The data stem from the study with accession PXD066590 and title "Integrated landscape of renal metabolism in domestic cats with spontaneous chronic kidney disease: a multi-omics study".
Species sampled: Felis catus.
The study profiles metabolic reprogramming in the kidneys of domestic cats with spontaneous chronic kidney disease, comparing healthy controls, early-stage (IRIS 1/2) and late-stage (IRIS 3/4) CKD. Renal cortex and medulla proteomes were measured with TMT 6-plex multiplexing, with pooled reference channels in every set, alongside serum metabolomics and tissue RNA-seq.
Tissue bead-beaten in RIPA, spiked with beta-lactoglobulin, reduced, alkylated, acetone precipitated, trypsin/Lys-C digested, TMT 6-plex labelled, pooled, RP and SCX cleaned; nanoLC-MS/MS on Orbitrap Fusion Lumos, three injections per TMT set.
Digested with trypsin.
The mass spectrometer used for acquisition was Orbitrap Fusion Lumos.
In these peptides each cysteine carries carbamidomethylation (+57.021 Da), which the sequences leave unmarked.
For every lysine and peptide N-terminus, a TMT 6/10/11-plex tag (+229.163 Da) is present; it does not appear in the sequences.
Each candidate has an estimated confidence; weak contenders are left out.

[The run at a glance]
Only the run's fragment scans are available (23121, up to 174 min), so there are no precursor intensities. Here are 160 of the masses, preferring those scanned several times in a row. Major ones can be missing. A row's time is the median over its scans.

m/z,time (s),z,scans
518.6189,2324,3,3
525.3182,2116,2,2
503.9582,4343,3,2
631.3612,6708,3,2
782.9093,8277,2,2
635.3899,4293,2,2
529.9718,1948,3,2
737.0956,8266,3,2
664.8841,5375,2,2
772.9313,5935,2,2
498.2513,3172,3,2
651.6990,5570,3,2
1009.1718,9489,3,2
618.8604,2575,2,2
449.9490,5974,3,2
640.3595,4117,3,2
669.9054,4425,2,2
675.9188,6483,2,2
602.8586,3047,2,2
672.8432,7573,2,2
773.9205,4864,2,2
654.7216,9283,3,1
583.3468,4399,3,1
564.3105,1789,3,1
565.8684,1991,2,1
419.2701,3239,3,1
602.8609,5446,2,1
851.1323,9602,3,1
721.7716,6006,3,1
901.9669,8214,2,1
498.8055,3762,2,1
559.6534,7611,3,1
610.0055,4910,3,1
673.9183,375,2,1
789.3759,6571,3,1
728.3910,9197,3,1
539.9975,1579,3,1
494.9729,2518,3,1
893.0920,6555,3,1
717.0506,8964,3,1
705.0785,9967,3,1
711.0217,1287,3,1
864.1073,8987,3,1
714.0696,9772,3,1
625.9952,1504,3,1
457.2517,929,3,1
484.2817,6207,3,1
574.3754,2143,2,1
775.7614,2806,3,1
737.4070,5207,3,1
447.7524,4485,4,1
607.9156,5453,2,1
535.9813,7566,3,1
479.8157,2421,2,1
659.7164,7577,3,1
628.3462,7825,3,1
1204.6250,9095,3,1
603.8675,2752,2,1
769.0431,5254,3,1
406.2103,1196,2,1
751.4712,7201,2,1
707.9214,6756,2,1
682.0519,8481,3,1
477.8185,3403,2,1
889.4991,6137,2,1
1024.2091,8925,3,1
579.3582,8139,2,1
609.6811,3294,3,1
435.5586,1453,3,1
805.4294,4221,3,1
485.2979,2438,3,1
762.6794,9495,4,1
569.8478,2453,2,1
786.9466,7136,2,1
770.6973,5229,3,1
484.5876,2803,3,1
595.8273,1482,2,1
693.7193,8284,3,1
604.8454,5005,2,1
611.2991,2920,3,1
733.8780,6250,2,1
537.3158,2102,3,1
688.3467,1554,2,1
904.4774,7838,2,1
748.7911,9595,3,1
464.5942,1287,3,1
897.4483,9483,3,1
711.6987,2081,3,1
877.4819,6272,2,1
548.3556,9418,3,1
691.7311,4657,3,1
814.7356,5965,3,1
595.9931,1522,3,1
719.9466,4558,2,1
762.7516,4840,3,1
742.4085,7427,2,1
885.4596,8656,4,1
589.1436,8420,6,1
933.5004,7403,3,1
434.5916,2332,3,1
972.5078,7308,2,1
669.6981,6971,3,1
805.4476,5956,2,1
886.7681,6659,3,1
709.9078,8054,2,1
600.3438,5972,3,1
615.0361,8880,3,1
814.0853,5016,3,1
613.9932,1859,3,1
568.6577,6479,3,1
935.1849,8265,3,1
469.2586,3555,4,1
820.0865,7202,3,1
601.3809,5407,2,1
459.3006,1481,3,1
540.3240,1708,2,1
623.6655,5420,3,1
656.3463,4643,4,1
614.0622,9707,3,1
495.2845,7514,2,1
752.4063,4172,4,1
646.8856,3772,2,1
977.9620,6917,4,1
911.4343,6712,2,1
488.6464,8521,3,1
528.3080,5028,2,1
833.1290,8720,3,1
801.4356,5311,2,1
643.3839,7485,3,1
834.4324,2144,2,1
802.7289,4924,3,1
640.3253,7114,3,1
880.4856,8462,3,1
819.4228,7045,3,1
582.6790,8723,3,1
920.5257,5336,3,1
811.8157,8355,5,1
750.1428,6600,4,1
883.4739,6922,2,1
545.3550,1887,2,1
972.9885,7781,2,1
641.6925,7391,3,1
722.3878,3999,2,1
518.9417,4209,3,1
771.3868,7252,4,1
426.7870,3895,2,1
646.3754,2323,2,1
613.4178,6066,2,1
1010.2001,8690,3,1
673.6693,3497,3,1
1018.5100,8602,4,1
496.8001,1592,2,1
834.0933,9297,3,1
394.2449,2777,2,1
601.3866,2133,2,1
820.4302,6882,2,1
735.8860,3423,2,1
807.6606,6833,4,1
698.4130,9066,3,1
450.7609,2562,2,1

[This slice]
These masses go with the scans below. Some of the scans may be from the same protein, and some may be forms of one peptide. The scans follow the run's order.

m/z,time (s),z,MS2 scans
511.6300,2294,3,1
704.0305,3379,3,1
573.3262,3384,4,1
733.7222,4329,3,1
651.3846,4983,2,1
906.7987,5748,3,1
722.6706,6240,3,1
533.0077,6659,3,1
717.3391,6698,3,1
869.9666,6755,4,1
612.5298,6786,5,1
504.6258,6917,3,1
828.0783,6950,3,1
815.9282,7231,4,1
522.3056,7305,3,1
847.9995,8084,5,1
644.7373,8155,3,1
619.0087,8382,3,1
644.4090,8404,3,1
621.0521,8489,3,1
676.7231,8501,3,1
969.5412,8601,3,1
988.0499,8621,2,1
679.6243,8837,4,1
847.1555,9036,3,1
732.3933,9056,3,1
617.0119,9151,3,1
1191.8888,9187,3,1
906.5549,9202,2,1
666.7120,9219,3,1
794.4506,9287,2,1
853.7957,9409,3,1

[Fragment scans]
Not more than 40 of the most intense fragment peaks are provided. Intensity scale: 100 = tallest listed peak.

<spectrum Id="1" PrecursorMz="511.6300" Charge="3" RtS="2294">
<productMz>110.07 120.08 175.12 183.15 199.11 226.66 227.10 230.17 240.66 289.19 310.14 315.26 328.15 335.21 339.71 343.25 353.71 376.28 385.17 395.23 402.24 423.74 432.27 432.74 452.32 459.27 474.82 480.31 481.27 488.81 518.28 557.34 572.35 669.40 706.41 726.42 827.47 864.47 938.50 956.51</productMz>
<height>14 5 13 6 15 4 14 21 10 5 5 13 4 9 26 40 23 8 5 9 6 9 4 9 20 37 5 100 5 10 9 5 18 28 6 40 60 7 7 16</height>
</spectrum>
Likeliest peptide: IHPETGPLGGGIR, 99%
From: Sema domain-containing protein (UBA7, A0ABI7ZKW7)
Assigned peaks: {"y1": 175.12, "y4": 402.24, "y5": 459.27, "y6": 572.35, "y7": 669.40, "y7^2": 335.21, "y8": 726.42, "y9": 827.47, "y10": 956.51, "b1": 343.25, "b2": 480.31, "b2^2": 240.66, "b3^2": 289.19, "b4": 706.41, "b4^2": 353.71, "b6": 864.47, "b6^2": 432.74, "b7^2": 481.27, "y10-18": 938.50, "y11-18^2": 518.28, "b5-18^2": 395.23, "b6-18^2": 423.74, "a1": 315.26, "a2": 452.32, "PE-28 internal": 199.11, "PE internal": 227.10, "PET-18 internal": 310.14, "PET internal": 328.15, "PETG internal": 385.17, "Imm-H": 110.07, "whole tag": 230.17}

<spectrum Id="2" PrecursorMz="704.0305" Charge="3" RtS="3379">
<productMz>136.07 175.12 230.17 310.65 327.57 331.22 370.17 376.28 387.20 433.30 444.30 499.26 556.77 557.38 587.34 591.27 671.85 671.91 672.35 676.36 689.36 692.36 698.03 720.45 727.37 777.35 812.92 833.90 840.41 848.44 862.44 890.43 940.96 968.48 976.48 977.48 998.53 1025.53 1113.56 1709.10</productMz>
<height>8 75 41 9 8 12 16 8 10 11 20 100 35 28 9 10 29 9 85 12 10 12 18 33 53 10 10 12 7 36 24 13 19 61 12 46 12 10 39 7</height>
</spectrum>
Likeliest peptide: TIIYDYN[+0.9840]NRPSGVPDR, 45%; or TIIYDN[+0.9840]YNRPSGVPDR, 20%; or TIIYDNYN[+0.9840]RPSGVPDR, 10%
Assigned peaks, taking the likeliest candidate: {"y1": 175.12, "y3": 387.20, "y7": 727.37, "y9^2": 499.26, "y10^2": 556.77, "y13^2": 777.35, "y14^2": 833.90, "y15^2": 890.43, "b1": 331.22, "b2": 444.30, "b3": 557.38, "b4": 720.45, "b6": 998.53, "b7": 1113.56, "b9^2": 692.36, "b12^2": 812.92, "b13^2": 862.44, "b15^2": 968.48, "y3-17": 370.17, "p-18^3": 698.03, "Imm-Y": 136.07, "whole tag": 230.17}

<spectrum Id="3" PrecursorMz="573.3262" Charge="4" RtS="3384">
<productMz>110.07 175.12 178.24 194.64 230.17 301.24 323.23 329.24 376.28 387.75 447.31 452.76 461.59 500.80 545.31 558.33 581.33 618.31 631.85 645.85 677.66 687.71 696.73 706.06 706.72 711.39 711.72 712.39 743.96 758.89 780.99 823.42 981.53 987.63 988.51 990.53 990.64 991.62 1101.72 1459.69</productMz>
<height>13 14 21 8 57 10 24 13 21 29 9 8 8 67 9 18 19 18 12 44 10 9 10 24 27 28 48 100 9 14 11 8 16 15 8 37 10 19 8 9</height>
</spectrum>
Likeliest peptide: VCEWKEPEELKR, 99%
From: Cysteine sulfinic acid decarboxylase (CSAD, A0ABI8AMP6)
Assigned peaks: {"y1": 175.12, "y3^2": 323.23, "y4^2": 387.75, "y6^2": 500.80, "y8^2": 743.96, "y9^3": 558.33, "y11^2": 981.53, "b1": 329.24, "b3": 618.31, "b5^2": 581.33, "b6^2": 645.85, "b8^2": 758.89, "b9^2": 823.42, "b11^3": 706.06, "a1": 301.24, "whole tag": 230.17}

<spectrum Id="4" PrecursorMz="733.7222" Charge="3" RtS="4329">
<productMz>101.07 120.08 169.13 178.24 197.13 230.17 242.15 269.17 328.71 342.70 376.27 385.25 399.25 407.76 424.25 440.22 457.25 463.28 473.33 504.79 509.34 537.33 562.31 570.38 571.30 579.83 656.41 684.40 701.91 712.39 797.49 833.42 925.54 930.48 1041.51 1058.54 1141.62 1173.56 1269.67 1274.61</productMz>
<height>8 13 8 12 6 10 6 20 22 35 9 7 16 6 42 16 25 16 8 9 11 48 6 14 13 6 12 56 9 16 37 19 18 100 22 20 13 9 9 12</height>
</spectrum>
Likeliest peptide: GHLFLQTDQPVYNPGQR, 99%
From: C4a anaphylatoxin (A0ABI7YU38)
Assigned peaks: {"y4": 457.25, "y7": 833.42, "y8": 930.48, "y9": 1058.54, "y10": 1173.56, "y11": 1274.61, "b2": 424.25, "b3": 537.33, "b3^2": 269.17, "b4": 684.40, "b4^2": 342.70, "b5": 797.49, "b5^2": 399.25, "b6": 925.54, "b6^2": 463.28, "b8": 1141.62, "b9": 1269.67, "y4-17": 440.22, "y9-17": 1041.51, "b7-18^2": 504.79, "b8-18^2": 562.31, "a3": 509.34, "a4": 656.41, "PV-28 internal": 169.13, "PV internal": 197.13, "LQ internal": 242.15, "Imm-Q": 101.07, "Imm-F": 120.08, "whole tag": 230.17}

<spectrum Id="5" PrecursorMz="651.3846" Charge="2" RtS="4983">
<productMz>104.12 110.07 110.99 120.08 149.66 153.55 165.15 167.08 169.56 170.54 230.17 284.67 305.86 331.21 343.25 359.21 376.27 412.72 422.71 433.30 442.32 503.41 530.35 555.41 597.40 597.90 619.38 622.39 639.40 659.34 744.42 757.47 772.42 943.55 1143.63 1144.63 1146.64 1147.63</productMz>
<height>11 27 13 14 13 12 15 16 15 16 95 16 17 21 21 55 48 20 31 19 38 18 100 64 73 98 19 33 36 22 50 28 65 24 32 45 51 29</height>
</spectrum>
Likeliest peptide: EWGGLPGK, 99%
From: IF rod domain-containing protein (NES, A0ABI7WPZ5)
Assigned peaks: {"y1": 376.27, "y2": 433.30, "y3": 530.35, "y6": 757.47, "y7": 943.55, "b1": 359.21, "b4": 659.34, "b5": 772.42, "a1": 331.21, "a5": 744.42, "whole tag": 230.17}

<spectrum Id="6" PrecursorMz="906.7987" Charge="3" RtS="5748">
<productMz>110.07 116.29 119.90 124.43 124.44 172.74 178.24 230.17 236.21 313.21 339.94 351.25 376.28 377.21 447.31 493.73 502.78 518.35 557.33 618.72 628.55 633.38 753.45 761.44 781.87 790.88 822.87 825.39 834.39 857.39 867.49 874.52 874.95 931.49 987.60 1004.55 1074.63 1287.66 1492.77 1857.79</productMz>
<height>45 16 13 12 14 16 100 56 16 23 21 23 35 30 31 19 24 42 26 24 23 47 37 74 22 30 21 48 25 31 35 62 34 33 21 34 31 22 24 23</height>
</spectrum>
Likeliest peptide: M[+15.9949]PFPVNHGTSSEDSLLQDAAK, 99%
From: Ubiquitin carboxyl-terminal hydrolase (UCHL1, A0ABI7ZPN9)
Assigned peaks: {"y1": 376.28, "y2": 447.31, "y3": 518.35, "y4": 633.38, "y5": 761.44, "y6": 874.52, "y7": 987.60, "y8": 1074.63, "y12": 1492.77, "b1": 377.21, "b6": 931.49, "b13^2": 822.87, "b3-64": 557.33, "b5-64": 753.45, "b6-64": 867.49, "b7-64": 1004.55, "b14-18^2": 857.39, "Imm-H": 110.07, "whole tag": 230.17}

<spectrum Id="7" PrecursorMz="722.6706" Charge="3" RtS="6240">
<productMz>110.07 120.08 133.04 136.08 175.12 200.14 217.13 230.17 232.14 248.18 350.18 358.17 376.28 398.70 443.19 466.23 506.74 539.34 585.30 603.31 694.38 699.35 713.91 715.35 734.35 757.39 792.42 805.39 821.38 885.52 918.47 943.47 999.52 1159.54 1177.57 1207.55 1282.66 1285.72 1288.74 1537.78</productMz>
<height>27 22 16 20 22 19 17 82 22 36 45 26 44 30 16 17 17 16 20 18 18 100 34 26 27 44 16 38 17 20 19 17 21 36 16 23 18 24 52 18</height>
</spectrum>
Likeliest peptide: HSM[+15.9949]NPFCEIAMEEAVR, 80%; or HSMNPFCEIAM[+15.9949]EEAVR, 10%
The doubt is over which residue is modified.
From: Electron transfer flavoprotein subunit beta (Etfb, M3VZA6)
Assigned peaks, taking the likeliest candidate: {"y1": 175.12, "y5": 603.31, "y6": 734.35, "y7": 805.39, "y8": 918.47, "y10": 1207.55, "b4": 715.35, "b4^2": 358.17, "y5-18": 585.30, "Imm-H": 110.07, "Imm-F": 120.08, "Imm-C(cam)": 133.04, "whole tag": 230.17}

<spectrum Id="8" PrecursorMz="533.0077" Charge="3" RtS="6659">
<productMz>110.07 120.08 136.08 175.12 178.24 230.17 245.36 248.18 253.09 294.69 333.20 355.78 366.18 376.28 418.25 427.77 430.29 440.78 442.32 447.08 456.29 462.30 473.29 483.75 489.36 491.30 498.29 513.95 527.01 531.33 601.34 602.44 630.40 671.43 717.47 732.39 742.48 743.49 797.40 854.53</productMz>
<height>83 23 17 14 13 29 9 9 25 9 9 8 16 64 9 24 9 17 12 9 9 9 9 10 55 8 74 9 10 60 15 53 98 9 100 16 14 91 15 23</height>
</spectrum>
Likeliest peptide: STLVLHDLLK, 99%
From: Active breakpoint cluster region-related protein (ABR, A0ABI8ANQ3)
Assigned peaks: {"y1": 376.28, "y2": 489.36, "y3": 602.44, "y4": 717.47, "y5": 854.53, "y5^2": 427.77, "b2": 418.25, "b3": 531.33, "b4": 630.40, "b5": 743.49, "b6^2": 440.78, "b7^2": 498.29, "p-18^3": 527.01, "HD internal": 253.09, "LHD internal": 366.18, "Imm-H": 110.07, "whole tag": 230.17}

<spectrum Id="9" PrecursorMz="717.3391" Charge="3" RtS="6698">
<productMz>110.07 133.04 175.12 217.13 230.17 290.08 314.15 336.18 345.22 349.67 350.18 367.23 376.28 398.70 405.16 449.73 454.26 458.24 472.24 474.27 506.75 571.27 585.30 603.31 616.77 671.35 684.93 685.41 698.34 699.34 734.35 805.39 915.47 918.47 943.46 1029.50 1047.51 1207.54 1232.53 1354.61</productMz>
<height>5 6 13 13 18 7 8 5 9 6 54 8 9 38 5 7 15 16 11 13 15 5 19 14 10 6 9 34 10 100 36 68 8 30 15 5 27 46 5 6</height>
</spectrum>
Likeliest peptide: HSMNPFCEIAMEEAVR, 99%
From: Electron transfer flavoprotein subunit beta (Etfb, M3VZA6)
Assigned peaks: {"y1": 175.12, "y3": 345.22, "y4": 474.27, "y5": 603.31, "y6": 734.35, "y7": 805.39, "y8": 918.47, "y9": 1047.51, "y10": 1207.54, "y11": 1354.61, "b1": 367.23, "b2": 454.26, "b3": 585.30, "b4": 699.34, "b4^2": 350.18, "b5^2": 398.70, "b6": 943.46, "b6^2": 472.24, "b8": 1232.53, "b8^2": 616.77, "y9-18": 1029.50, "a4": 671.35, "a6": 915.47, "CE internal": 290.08, "PFC internal": 405.16, "Imm-H": 110.07, "Imm-C(cam)": 133.04, "whole tag": 230.17}

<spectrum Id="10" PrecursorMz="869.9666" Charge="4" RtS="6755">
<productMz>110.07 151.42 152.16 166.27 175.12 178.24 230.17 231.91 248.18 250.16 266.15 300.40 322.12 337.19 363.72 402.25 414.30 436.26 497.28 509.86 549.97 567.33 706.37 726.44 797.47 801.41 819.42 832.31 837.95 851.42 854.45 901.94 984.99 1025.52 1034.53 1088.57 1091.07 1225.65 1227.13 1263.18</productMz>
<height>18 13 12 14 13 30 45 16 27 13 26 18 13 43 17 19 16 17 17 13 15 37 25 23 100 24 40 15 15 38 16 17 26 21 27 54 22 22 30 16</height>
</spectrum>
Likeliest peptide: TAPVQAPPAAVIVTETPEPAM[+15.9949]TSGVYRPPGAR, 60%
From: CDV3 homolog (CDV3, A0ABI8A2U5), if the peptide is right
Assigned peaks: {"y1": 175.12, "y5": 497.28, "y16^2": 851.42, "y17^2": 901.94, "b2": 402.25, "b5": 726.44, "b6": 797.47, "y16-64^2": 819.42, "APP internal": 266.15, "APPA internal": 337.19, "PPAAV internal": 436.26, "whole tag": 230.17}

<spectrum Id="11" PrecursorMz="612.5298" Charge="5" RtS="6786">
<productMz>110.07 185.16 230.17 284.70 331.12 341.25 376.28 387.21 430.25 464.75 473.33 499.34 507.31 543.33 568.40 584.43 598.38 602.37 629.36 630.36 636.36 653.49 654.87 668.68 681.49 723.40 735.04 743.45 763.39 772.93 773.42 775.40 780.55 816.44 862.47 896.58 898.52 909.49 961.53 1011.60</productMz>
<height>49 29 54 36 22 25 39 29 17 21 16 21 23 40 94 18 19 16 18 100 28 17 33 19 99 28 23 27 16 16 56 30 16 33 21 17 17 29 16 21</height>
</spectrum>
Likeliest peptide: EALSINPTDAWSVHTIAHIHEMK, 99%
From: Tetratricopeptide repeat protein 38 (TTC38, A0ABI8A2Z4)
Assigned peaks: {"y1": 376.28, "y2": 507.31, "y3": 636.36, "y4": 773.42, "y4^2": 387.21, "y9^2": 654.87, "y10^2": 723.40, "y11^2": 772.93, "y12^2": 816.44, "y13^2": 909.49, "y15^3": 668.68, "b2": 430.25, "b3": 543.33, "b4": 630.36, "b5": 743.45, "a4": 602.37, "Imm-H": 110.07, "whole tag": 230.17}

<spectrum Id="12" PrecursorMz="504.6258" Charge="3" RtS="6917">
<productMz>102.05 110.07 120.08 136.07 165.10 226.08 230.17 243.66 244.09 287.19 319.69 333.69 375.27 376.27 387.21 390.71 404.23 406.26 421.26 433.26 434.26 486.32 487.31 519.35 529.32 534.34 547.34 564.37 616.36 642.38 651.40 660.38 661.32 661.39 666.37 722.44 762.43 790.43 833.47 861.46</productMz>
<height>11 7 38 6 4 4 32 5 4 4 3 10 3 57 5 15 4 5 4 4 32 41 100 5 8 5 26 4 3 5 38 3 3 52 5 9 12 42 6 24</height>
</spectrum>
Likeliest peptide: GFLNEAFQK, 99%
From: AB hydrolase-1 domain-containing protein (EPHX2, A0ABI7ZL20)
Assigned peaks: {"y1": 376.27, "y3": 651.40, "y4": 722.44, "b1": 287.19, "b2": 434.26, "b3": 547.34, "b4": 661.39, "b5": 790.43, "b6": 861.46, "y2-18": 486.32, "y2-17": 487.31, "y5-18": 833.47, "a2": 406.26, "a3": 519.35, "a5": 762.43, "NE-18 internal": 226.08, "NE internal": 244.09, "Imm-E": 102.05, "Imm-F": 120.08, "whole tag": 230.17}

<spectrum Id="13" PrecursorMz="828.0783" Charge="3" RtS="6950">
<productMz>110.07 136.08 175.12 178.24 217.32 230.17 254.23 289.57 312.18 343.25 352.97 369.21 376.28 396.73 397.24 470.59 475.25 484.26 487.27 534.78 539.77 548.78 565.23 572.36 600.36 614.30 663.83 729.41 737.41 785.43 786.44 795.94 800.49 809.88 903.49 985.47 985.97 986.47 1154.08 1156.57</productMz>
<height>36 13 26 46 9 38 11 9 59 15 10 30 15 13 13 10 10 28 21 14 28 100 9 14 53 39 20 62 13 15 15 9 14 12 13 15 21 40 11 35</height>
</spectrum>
Likeliest peptide: EGAIHTEEMVYELNPLDHR, 99%
From: C4a anaphylatoxin (A0ABI7YU38)
Assigned peaks: {"y1": 175.12, "y2": 312.18, "y9": 1156.57, "b3": 487.27, "b4": 600.36, "b5": 737.41, "b5^2": 369.21, "b7^2": 484.26, "b8^2": 548.78, "b9^2": 614.30, "b10^2": 663.83, "b12^2": 809.88, "b7-18^2": 475.25, "b8-18^2": 539.77, "a4": 572.36, "Imm-H": 110.07, "Imm-Y": 136.08, "whole tag": 230.17}

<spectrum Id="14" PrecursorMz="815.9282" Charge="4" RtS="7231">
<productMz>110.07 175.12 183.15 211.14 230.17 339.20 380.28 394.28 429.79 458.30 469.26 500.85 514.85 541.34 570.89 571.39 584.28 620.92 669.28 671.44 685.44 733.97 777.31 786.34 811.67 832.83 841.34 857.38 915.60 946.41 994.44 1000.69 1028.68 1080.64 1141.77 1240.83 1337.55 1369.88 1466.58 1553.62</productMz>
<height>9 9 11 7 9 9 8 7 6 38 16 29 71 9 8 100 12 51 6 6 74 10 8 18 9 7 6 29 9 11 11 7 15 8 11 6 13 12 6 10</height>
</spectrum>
Likeliest peptide: KTVAGIIVEPIQSEGGDNHASDDFFR, 99%
From: 4-aminobutyrate aminotransferase, mitochondrial (ABAT, A0ABI7WQ92)
Assigned peaks: {"y1": 175.12, "y3": 469.26, "y4": 584.28, "y6": 786.34, "y7": 857.38, "y8": 994.44, "y12": 1337.55, "y12^2": 669.28, "y13": 1466.58, "y14": 1553.62, "y14^2": 777.31, "y15^2": 841.34, "y17^2": 946.41, "b3^2": 394.28, "b4^2": 429.79, "b5": 915.60, "b5^2": 458.30, "b6": 1028.68, "b6^2": 514.85, "b7": 1141.77, "b7^2": 571.39, "b8": 1240.83, "b8^2": 620.92, "b9": 1369.88, "b9^2": 685.44, "b10^2": 733.97, "y15-17^2": 832.83, "b2-17": 671.44, "a6": 1000.69, "p-17^4": 811.67, "PI-28 internal": 183.15, "PI internal": 211.14, "PIQ internal": 339.20, "Imm-H": 110.07, "whole tag": 230.17}

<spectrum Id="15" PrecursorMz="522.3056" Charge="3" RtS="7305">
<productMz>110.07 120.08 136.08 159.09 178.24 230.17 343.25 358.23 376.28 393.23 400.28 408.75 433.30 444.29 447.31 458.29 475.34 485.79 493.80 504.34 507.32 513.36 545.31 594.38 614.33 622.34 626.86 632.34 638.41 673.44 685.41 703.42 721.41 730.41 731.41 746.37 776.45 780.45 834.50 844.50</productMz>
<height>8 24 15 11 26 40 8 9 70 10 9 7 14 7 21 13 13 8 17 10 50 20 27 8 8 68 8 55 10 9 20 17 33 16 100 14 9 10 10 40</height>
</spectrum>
Likeliest peptide: ISDSVLVDMK, 99%
From: T-complex protein 1 subunit epsilon (CCT5, A0ABI7YZ56)
Assigned peaks: {"y1": 376.28, "y2": 507.32, "y3": 622.34, "y4": 721.41, "y5": 834.50, "b1": 343.25, "b3": 545.31, "b4": 632.34, "b5": 731.41, "b6": 844.50, "b4-18": 614.33, "a5": 703.42, "whole tag": 230.17}

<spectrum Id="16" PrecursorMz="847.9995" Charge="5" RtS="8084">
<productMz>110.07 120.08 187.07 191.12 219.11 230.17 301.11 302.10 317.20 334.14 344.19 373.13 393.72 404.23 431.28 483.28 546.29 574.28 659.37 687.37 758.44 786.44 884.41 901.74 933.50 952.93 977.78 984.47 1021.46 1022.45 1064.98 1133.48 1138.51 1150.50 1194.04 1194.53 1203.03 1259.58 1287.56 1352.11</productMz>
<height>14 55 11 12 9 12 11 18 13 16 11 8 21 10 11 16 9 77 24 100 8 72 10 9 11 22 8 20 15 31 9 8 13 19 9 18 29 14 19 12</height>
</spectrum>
Likeliest peptide: SPCIVFADADLDNAIEFSHHGLFYHQGQCCIAASR, 99%
From: Aldehyde dehydrogenase domain-containing protein (ALDH1A1, A0ABI7Y9T4)
Assigned peaks: {"y4": 404.23, "y9": 1022.45, "y10": 1150.50, "y11": 1287.56, "y15^2": 884.41, "y16^2": 952.93, "y17^2": 1021.46, "y18^2": 1064.98, "y19^2": 1138.51, "y20^2": 1203.03, "y21^2": 1259.58, "y23^2": 1352.11, "y23^3": 901.74, "y25^3": 977.78, "b1": 317.20, "b3": 574.28, "b4": 687.37, "b5": 786.44, "b6": 933.50, "y10-17": 1133.48, "y20-18^2": 1194.04, "y20-17^2": 1194.53, "a3": 546.29, "a4": 659.37, "a5": 758.44, "AD internal": 187.07, "FA-28 internal": 191.12, "FA internal": 219.11, "DNA internal": 301.11, "DAD internal": 302.10, "FAD internal": 334.14, "ADAD internal": 373.13, "Imm-H": 110.07, "Imm-F": 120.08, "whole tag": 230.17}

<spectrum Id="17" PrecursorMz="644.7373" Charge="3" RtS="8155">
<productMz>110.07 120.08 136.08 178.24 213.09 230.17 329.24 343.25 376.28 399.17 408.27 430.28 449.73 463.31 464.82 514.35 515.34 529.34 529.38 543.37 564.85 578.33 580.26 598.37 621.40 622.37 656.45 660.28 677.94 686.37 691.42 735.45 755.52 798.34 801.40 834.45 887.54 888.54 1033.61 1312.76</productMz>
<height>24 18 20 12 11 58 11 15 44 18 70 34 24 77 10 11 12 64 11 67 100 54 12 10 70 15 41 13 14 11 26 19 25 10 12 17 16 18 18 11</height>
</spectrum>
Likeliest peptide: LKDLEALLN[+0.9840]SK, 99%
From: Lamin A/C (LMNA, A0ABI7X8D9)
Assigned peaks: {"y1": 376.28, "y2": 463.31, "y3": 578.33, "y4": 691.42, "b1": 343.25, "b3^2": 408.27, "b4^2": 464.82, "b5^2": 529.34, "b6^2": 564.85, "b7^2": 621.40, "b8^2": 677.94, "b9^2": 735.45, "whole tag": 230.17}

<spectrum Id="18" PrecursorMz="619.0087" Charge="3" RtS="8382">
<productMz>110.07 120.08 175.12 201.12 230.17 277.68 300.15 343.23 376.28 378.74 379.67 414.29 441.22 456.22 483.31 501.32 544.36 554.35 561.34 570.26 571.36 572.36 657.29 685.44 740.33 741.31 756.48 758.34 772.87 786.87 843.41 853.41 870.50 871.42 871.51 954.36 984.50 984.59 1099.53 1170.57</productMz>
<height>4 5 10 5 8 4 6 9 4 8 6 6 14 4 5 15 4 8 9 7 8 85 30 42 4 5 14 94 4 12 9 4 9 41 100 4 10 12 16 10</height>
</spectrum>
Likeliest peptide: ALSAIADLLTSEHER, 99%
From: Catenin delta 1 (CTNND1, A0ABI8A073)
Assigned peaks: {"y1": 175.12, "y3": 441.22, "y4": 570.26, "y5": 657.29, "y6": 758.34, "y6^2": 379.67, "y7": 871.42, "y8": 984.50, "y9": 1099.53, "y10": 1170.57, "b2": 414.29, "b3": 501.32, "b4": 572.36, "b5": 685.44, "b6": 756.48, "b7": 871.51, "b8": 984.59, "y6-18": 740.33, "y6-17": 741.31, "y7-18": 853.41, "b3-18": 483.31, "b4-18": 554.35, "a4": 544.36, "LS internal": 201.12, "IAD internal": 300.15, "Imm-H": 110.07, "whole tag": 230.17}

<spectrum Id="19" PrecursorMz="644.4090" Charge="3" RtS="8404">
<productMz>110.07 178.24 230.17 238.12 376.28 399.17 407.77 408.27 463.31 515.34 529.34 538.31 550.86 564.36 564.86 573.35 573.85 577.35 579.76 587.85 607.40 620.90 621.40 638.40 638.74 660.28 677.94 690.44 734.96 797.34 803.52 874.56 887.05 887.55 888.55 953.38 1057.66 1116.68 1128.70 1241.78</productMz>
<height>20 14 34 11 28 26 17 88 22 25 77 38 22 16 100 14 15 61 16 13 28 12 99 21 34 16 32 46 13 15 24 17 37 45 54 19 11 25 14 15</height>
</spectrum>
Compared with scan 17, this peptide measures about 0.98 Da lighter. Recurring here: that scan's b3^2, b5^2, b6^2, b7^2, b8^2, y1 and y2. Shifted by that mass, divided by the ion's charge: scan 17's b9^2 to 734.96, y3 to 577.35, y4 to 690.44.
Likeliest peptide: LKDLEALLNSK, 99%
From: Lamin A/C (LMNA, A0ABI7X8D9)
Assigned peaks: {"y1": 376.28, "y2": 463.31, "y3": 577.35, "y4": 690.44, "y5": 803.52, "y6": 874.56, "y8": 1116.68, "b3^2": 408.27, "b5": 1057.66, "b5^2": 529.34, "b6": 1128.70, "b6^2": 564.86, "b7": 1241.78, "b7^2": 621.40, "b8^2": 677.94, "b9^2": 734.96, "p-18^3": 638.40, "p-17^3": 638.74, "whole tag": 230.17}

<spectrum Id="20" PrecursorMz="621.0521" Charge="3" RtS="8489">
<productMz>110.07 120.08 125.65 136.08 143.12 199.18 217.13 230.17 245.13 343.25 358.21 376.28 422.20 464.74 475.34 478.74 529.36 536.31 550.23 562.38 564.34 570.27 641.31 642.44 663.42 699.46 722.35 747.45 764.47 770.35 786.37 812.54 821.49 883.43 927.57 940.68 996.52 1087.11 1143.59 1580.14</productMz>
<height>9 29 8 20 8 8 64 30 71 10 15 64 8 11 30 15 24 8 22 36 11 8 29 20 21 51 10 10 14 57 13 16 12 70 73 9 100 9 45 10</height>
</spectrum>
Likeliest peptide: SVILGIDLGTTSVK, 99%
From: Carbohydrate kinase FGGY N-terminal domain-containing protein (A0ABI7ZVS4)
Assigned peaks: {"y1": 376.28, "y2": 475.34, "y3": 562.38, "y4": 663.42, "y5": 764.47, "y6": 821.49, "b3": 529.36, "b4": 642.44, "b5": 699.46, "b6": 812.54, "b7": 927.57, "y5-17": 747.45, "whole tag": 230.17}

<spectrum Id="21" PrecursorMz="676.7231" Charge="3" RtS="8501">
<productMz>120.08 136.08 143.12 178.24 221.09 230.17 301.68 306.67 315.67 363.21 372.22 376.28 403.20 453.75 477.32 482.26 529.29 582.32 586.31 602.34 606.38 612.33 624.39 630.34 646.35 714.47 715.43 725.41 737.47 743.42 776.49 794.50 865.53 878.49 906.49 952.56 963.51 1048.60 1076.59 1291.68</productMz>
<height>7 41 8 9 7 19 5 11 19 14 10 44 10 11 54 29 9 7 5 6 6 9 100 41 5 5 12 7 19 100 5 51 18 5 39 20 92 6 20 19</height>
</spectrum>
Likeliest peptide: ANNTLYGLSAGIFTK, 99%
From: Aldehyde dehydrogenase domain-containing protein (ALDH1A1, A0ABI7Y9T4)
Assigned peaks: {"y1": 376.28, "y2": 477.32, "y3": 624.39, "y4": 737.47, "y5": 794.50, "y6": 865.53, "y7": 952.56, "b3": 529.29, "b4": 630.34, "b5": 743.42, "b6": 906.49, "b7": 963.51, "b8": 1076.59, "b11": 1291.68, "y3-18": 606.38, "y5-18": 776.49, "b4-18": 612.33, "b5-18": 725.41, "a4": 602.34, "a5": 715.43, "a6": 878.49, "a8": 1048.60, "YG internal": 221.09, "Imm-F": 120.08, "Imm-Y": 136.08, "whole tag": 230.17}

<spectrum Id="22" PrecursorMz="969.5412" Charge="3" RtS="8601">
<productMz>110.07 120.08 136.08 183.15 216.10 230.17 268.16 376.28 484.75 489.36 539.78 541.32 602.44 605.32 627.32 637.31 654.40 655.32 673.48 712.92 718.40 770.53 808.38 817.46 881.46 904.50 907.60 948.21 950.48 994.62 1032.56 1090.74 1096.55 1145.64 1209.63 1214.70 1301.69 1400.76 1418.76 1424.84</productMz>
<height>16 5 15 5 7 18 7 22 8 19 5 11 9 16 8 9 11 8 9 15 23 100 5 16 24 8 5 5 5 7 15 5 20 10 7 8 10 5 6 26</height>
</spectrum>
Likeliest peptide: M[+15.9949]LDLYSQISSVPIGYSHPALLK, 99%
From: 4-aminobutyrate aminotransferase, mitochondrial (ABAT, A0ABI7WQ92)
Assigned peaks: {"y1": 376.28, "y2": 489.36, "y3": 602.44, "y4": 673.48, "y5": 770.53, "y6": 907.60, "y7": 994.62, "y9": 1214.70, "y11": 1424.84, "y11^2": 712.92, "b3": 605.32, "b4": 718.40, "b5": 881.46, "b7": 1096.55, "b8": 1209.63, "b3-64": 541.32, "b4-64": 654.40, "b5-64": 817.46, "b6-64": 904.50, "b6-18": 950.48, "b7-64": 1032.56, "b8-64": 1145.64, "b11-64": 1418.76, "SQ internal": 216.10, "PIG internal": 268.16, "PIGYSH internal": 655.32, "Imm-H": 110.07, "Imm-Y": 136.08, "whole tag": 230.17}

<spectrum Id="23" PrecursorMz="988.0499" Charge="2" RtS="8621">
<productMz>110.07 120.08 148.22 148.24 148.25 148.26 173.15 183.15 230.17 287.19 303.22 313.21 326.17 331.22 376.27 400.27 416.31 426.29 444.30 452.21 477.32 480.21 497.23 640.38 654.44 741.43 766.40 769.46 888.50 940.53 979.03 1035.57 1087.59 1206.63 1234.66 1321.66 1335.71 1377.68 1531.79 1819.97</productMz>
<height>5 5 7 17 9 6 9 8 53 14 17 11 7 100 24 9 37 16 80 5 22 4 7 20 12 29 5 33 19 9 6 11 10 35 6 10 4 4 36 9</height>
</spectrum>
Likeliest peptide: TIPIDGNFFTYTK, 99%
From: Aldehyde dehydrogenase domain-containing protein (ALDH1A1, A0ABI7Y9T4)
Assigned peaks: {"y1": 376.27, "y2": 477.32, "y3": 640.38, "y4": 741.43, "y5": 888.50, "y6": 1035.57, "y8": 1206.63, "y9": 1321.66, "y11": 1531.79, "y11^2": 766.40, "b1": 331.22, "b2": 444.30, "b4": 654.44, "b5": 769.46, "b7": 940.53, "b8": 1087.59, "b9": 1234.66, "b10": 1335.71, "b2-18": 426.29, "a1": 303.22, "a2": 416.31, "PID internal": 326.17, "PIDGN internal": 497.23, "Imm-F": 120.08, "whole tag": 230.17}

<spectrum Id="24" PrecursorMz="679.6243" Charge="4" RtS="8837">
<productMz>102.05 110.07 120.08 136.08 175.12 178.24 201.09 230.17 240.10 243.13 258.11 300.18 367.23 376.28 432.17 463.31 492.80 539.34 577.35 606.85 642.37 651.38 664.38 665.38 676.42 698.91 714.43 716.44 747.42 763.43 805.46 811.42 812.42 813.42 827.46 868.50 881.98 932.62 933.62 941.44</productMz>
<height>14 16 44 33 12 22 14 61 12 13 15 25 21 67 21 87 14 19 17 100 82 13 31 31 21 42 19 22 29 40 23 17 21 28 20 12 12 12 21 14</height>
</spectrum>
Likeliest peptide: RTPMGIVLDALEQQEENVSK, 99%
From: PRA1 family protein (ARL6IP5, A0ABI7W5B2)
Assigned peaks: {"y1": 376.28, "y2": 463.31, "y4": 676.42, "y5": 805.46, "b7^2": 492.80, "b9^2": 606.85, "b10^2": 642.37, "b11^2": 698.91, "b12^2": 763.43, "b13^2": 827.46, "EQ-18 internal": 240.10, "LE internal": 243.13, "EQ internal": 258.11, "Imm-E": 102.05, "whole tag": 230.17}

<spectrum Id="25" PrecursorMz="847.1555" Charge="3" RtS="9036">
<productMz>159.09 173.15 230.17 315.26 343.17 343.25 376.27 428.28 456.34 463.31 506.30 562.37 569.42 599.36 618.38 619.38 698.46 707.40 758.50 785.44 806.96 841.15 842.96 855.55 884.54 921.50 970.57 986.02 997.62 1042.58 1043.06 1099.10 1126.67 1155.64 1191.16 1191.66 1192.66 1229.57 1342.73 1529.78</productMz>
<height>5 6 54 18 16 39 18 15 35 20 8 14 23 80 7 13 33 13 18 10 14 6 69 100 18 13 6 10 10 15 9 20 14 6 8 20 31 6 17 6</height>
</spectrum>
Likeliest peptide: ILIEWLETDARDPPVVSK, 99%
From: AB hydrolase-1 domain-containing protein (EPHX2, A0ABI7ZL20)
Assigned peaks: {"y1": 376.27, "y2": 463.31, "y3": 562.37, "y5": 758.50, "y6": 855.55, "y6^2": 428.28, "y7": 970.57, "y9^2": 599.36, "y11^2": 707.40, "y14^2": 921.50, "y15^2": 986.02, "y17^2": 1099.10, "b1": 343.25, "b2": 456.34, "b3": 569.42, "b4": 698.46, "b5": 884.54, "b6": 997.62, "b7": 1126.67, "b9": 1342.73, "b11^2": 785.44, "b12^2": 842.96, "a1": 315.26, "p-18^3": 841.15, "DAR internal": 343.17, "Imm-W": 159.09, "whole tag": 230.17}

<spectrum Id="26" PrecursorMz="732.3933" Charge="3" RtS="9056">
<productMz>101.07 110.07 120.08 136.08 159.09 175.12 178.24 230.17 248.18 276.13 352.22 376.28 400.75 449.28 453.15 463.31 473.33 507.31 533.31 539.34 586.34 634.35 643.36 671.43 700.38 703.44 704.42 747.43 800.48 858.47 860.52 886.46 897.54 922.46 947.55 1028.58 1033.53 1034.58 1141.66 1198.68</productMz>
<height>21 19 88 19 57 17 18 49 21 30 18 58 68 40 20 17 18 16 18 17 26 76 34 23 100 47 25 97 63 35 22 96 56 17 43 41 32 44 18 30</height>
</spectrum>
Likeliest peptide: DQLGGWFQSSLLTSVATR, 99%
From: isoleucine--tRNA ligase (IARS2, A0ABI7W322)
Assigned peaks: {"y1": 175.12, "y5": 533.31, "y6": 634.35, "y7": 747.43, "y8": 860.52, "y9": 947.55, "y10": 1034.58, "b3": 586.34, "b4": 643.36, "b5": 700.38, "b6": 886.46, "b7": 1033.53, "a6": 858.47, "FQ internal": 276.13, "Imm-Q": 101.07, "Imm-F": 120.08, "Imm-W": 159.09, "whole tag": 230.17}

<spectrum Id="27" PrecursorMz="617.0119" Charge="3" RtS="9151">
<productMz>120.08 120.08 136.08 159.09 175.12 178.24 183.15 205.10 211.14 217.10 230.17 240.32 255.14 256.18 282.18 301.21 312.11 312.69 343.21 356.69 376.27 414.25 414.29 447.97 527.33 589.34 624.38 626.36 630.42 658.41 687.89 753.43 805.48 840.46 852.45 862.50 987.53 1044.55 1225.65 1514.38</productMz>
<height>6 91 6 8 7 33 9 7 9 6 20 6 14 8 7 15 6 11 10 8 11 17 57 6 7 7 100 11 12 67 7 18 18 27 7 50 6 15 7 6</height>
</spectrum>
Likeliest peptide: ALPFFGFSEPLAAPR, 99%
From: Ubiquitin-like modifier-activating enzyme 1 (UBA1, A0ABI7WAR7)
Assigned peaks: {"y1": 175.12, "y3": 343.21, "y4": 414.25, "y5": 527.33, "y6": 624.38, "y6^2": 312.69, "y7": 753.43, "y8": 840.46, "y9": 987.53, "y10": 1044.55, "b1": 301.21, "b2": 414.29, "b4": 658.41, "b5": 805.48, "b6": 862.50, "b9": 1225.65, "y2-17": 255.14, "a4": 630.42, "LP-28 internal": 183.15, "FG internal": 205.10, "LP internal": 211.14, "PLA internal": 282.18, "Imm-F": 120.08, "whole tag": 230.17}

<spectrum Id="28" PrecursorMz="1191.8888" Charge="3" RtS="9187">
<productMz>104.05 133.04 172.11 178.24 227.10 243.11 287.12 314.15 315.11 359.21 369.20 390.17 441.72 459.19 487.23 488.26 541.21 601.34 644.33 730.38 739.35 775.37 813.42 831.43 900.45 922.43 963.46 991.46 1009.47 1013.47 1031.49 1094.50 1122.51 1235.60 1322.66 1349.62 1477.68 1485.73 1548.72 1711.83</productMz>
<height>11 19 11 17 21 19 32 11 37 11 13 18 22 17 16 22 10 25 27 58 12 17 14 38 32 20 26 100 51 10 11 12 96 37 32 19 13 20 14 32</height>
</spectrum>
Likeliest peptide: EELETCMINQAPGCPEYSILSFMGAFHGR, 99%
From: 4-aminobutyrate aminotransferase, mitochondrial (ABAT, A0ABI7WQ92)
Assigned peaks: {"y3": 369.20, "y6": 644.33, "y7": 775.37, "y8": 922.43, "y9": 1009.47, "y12": 1322.66, "y13": 1485.73, "y15": 1711.83, "y18^2": 1013.47, "b1": 359.21, "b2": 488.26, "b3": 601.34, "b4": 730.38, "b5": 831.43, "b6": 991.46, "b7": 1122.51, "b9": 1349.62, "b10": 1477.68, "b11": 1548.72, "b5-18": 813.42, "a6": 963.46, "a7": 1094.50, "PE internal": 227.10, "NQ internal": 243.11, "NQA internal": 314.15, "PGC internal": 315.11, "PEY internal": 390.17, "MINQ internal": 487.23, "PGCPE internal": 541.21, "Imm-M": 104.05, "Imm-C(cam)": 133.04}

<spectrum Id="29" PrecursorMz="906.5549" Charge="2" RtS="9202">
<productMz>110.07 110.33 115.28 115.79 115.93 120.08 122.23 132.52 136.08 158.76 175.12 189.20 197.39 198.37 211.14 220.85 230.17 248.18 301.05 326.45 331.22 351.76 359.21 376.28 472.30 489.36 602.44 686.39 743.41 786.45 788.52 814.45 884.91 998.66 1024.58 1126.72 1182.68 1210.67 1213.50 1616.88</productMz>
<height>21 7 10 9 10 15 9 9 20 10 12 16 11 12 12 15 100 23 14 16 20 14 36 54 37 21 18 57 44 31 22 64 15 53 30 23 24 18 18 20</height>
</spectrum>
Likeliest peptide: ELVDGAPLWLLK, 99%
From: F-box protein 2 (FBXO2, A0ABI8ALC5)
Assigned peaks: {"y1": 376.28, "y2": 489.36, "y3": 602.44, "y4": 788.52, "y6": 998.66, "y8": 1126.72, "b1": 359.21, "b2": 472.30, "b4": 686.39, "b5": 743.41, "b6": 814.45, "b8": 1024.58, "b9": 1210.67, "a1": 331.22, "a6": 786.45, "a9": 1182.68, "PL internal": 211.14, "whole tag": 230.17}

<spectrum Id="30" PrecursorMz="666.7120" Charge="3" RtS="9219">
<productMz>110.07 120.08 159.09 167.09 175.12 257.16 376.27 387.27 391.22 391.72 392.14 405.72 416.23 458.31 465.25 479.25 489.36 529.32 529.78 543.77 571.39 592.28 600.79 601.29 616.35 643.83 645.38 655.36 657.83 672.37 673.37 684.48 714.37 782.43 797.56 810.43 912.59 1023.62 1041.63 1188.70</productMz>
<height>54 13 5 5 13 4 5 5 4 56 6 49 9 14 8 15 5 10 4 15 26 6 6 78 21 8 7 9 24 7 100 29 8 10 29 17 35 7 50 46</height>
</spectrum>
Likeliest peptide: GELSGHFEDLLLAIVR, 99%
From: Annexin (ANXA3, A0ABI7ZDA7)
Assigned peaks: {"y1": 175.12, "y3": 387.27, "y4": 458.31, "y5": 571.39, "y6": 684.48, "y7": 797.56, "y8": 912.59, "y9": 1041.63, "y10": 1188.70, "b2": 416.23, "b3": 529.32, "b4": 616.35, "b5": 673.37, "b6": 810.43, "b6^2": 405.72, "b7^2": 479.25, "b8^2": 543.77, "b9^2": 601.29, "b10^2": 657.83, "b11^2": 714.37, "y2-17": 257.16, "y9-18": 1023.62, "b5-18": 655.36, "b9-18^2": 592.28, "a5": 645.38, "a6": 782.43, "FED internal": 392.14, "Imm-H": 110.07, "Imm-F": 120.08}

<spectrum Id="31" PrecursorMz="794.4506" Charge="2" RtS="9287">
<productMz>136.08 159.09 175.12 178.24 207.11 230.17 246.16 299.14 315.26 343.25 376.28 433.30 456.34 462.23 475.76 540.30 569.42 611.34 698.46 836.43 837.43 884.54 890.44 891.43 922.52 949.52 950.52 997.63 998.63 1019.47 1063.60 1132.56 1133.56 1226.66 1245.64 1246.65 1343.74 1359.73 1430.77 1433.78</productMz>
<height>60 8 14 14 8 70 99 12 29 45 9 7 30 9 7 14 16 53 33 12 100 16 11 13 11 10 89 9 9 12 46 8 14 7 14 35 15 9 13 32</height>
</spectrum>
Against scan 25, this peptide measures about 951.56 Da lighter. Recurring here: that scan's b1, b2, b3, b4, b5 and b6.
Likeliest peptide: ILIEWLETDAR, 99%
From: AB hydrolase-1 domain-containing protein (EPHX2, A0ABI7ZL20)
Assigned peaks: {"y1": 175.12, "y2": 246.16, "y4": 462.23, "y7": 890.44, "y8": 1019.47, "y9": 1132.56, "y10": 1245.64, "b1": 343.25, "b2": 456.34, "b3": 569.42, "b4": 698.46, "b5": 884.54, "b6": 997.63, "a1": 315.26, "Imm-W": 159.09, "whole tag": 230.17, "y7 13C": 891.43, "b6 13C": 998.63}

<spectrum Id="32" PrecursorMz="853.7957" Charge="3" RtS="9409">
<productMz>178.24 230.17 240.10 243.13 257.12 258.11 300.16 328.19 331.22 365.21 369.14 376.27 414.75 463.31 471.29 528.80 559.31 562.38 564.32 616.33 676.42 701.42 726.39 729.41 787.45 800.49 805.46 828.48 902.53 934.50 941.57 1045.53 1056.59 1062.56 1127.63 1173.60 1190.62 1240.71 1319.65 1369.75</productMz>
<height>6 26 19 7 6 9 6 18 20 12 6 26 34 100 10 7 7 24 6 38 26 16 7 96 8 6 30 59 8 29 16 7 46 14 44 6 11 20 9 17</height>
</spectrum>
Against scan 24, the neutral mass is about 156.10 Da lighter. Recurring here: scan 24's y1, y2, y4 and y5.
Likeliest peptide: TPMGIVLDALEQQEENVSK, 99%
From: PRA1 family protein (ARL6IP5, A0ABI7W5B2)
Assigned peaks: {"y1": 376.27, "y2": 463.31, "y3": 562.38, "y4": 676.42, "y5": 805.46, "y6": 934.50, "y7": 1062.56, "y8": 1190.62, "y9": 1319.65, "b1": 331.22, "b3": 559.31, "b4": 616.33, "b5": 729.41, "b6": 828.48, "b7": 941.57, "b8": 1056.59, "b9": 1127.63, "b10": 1240.71, "b11": 1369.75, "y5-18": 787.45, "y7-17": 1045.53, "y8-17": 1173.60, "a5": 701.42, "a6": 800.49, "EQ-18 internal": 240.10, "LE internal": 243.13, "QQ internal": 257.12, "EQ internal": 258.11, "LDA internal": 300.16, "VLD internal": 328.19, "whole tag": 230.17}

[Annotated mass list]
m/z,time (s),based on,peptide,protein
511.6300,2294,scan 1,IHPETGPLGGGIR,UBA7
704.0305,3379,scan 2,TIIYDYN[+0.9840]NRPSGVPDR (only a guess),-
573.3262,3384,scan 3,VCEWKEPEELKR,CSAD
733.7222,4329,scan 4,GHLFLQTDQPVYNPGQR,C4a anaphylatoxin (A0ABI7YU38)
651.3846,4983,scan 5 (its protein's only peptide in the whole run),EWGGLPGK,NES (rests on one peptide)
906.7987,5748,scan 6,M[+15.9949]PFPVNHGTSSEDSLLQDAAK,UCHL1
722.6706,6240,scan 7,HSM[+15.9949]NPFCEIAMEEAVR (site uncertain),Etfb
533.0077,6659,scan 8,STLVLHDLLK,ABR
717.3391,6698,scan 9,HSMNPFCEIAMEEAVR,Etfb
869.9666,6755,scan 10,TAPVQAPPAAVIVTETPEPAM[+15.9949]TSGVYRPPGAR (uncertain),"CDV3, if the peptide is right"
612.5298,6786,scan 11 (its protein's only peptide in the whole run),EALSINPTDAWSVHTIAHIHEMK,TTC38 (rests on one peptide)
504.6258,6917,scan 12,GFLNEAFQK,EPHX2
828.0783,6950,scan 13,EGAIHTEEMVYELNPLDHR,C4a anaphylatoxin (A0ABI7YU38)
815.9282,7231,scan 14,KTVAGIIVEPIQSEGGDNHASDDFFR,ABAT
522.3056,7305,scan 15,ISDSVLVDMK,CCT5
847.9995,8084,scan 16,SPCIVFADADLDNAIEFSHHGLFYHQGQCCIAASR,ALDH1A1
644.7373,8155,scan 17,LKDLEALLN[+0.9840]SK,LMNA
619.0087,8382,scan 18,ALSAIADLLTSEHER,CTNND1
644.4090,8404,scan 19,LKDLEALLNSK,LMNA
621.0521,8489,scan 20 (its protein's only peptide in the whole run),SVILGIDLGTTSVK,Carbohydrate kinase FGGY N-terminal domain-containing protein (A0ABI7ZVS4) (rests on one peptide)
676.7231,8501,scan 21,ANNTLYGLSAGIFTK,ALDH1A1
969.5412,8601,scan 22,M[+15.9949]LDLYSQISSVPIGYSHPALLK,ABAT
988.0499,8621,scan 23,TIPIDGNFFTYTK,ALDH1A1
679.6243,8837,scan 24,RTPMGIVLDALEQQEENVSK,ARL6IP5
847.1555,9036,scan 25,ILIEWLETDARDPPVVSK,EPHX2
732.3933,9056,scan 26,DQLGGWFQSSLLTSVATR,IARS2
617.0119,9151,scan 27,ALPFFGFSEPLAAPR,UBA1
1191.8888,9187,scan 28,EELETCMINQAPGCPEYSILSFMGAFHGR,ABAT
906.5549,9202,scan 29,ELVDGAPLWLLK,FBXO2
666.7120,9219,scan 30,GELSGHFEDLLLAIVR,ANXA3
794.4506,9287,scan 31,ILIEWLETDAR,EPHX2
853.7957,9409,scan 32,TPMGIVLDALEQQEENVSK,ARL6IP5

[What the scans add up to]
- Scans 4 and 13: 2 peptides of C4a anaphylatoxin (A0ABI7YU38). These scans cover residues 244-260 and 1040-1058 of its 1848 residues.
- Scans 12, 25 and 31: 3 peptides of AB hydrolase-1 domain-containing protein (EPHX2, A0ABI7ZL20). These scans cover residues 35-43 and 536-553 of its 554 residues.
- Scans 14, 22 and 28: 3 peptides of 4-aminobutyrate aminotransferase, mitochondrial (ABAT, A0ABI7WQ92). These scans cover residues 93-114, 192-220 and 285-310 of its 500 residues.
- Scans 16, 21 and 23: 3 peptides of Aldehyde dehydrogenase domain-containing protein (ALDH1A1, A0ABI7Y9T4). These scans cover residues 144-156, 274-308 and 421-435 of its 501 residues.
- Scans 24 and 32: 2 peptides of PRA1 family protein (ARL6IP5, A0ABI7W5B2). These scans cover residues 159-178 of its 188 residues.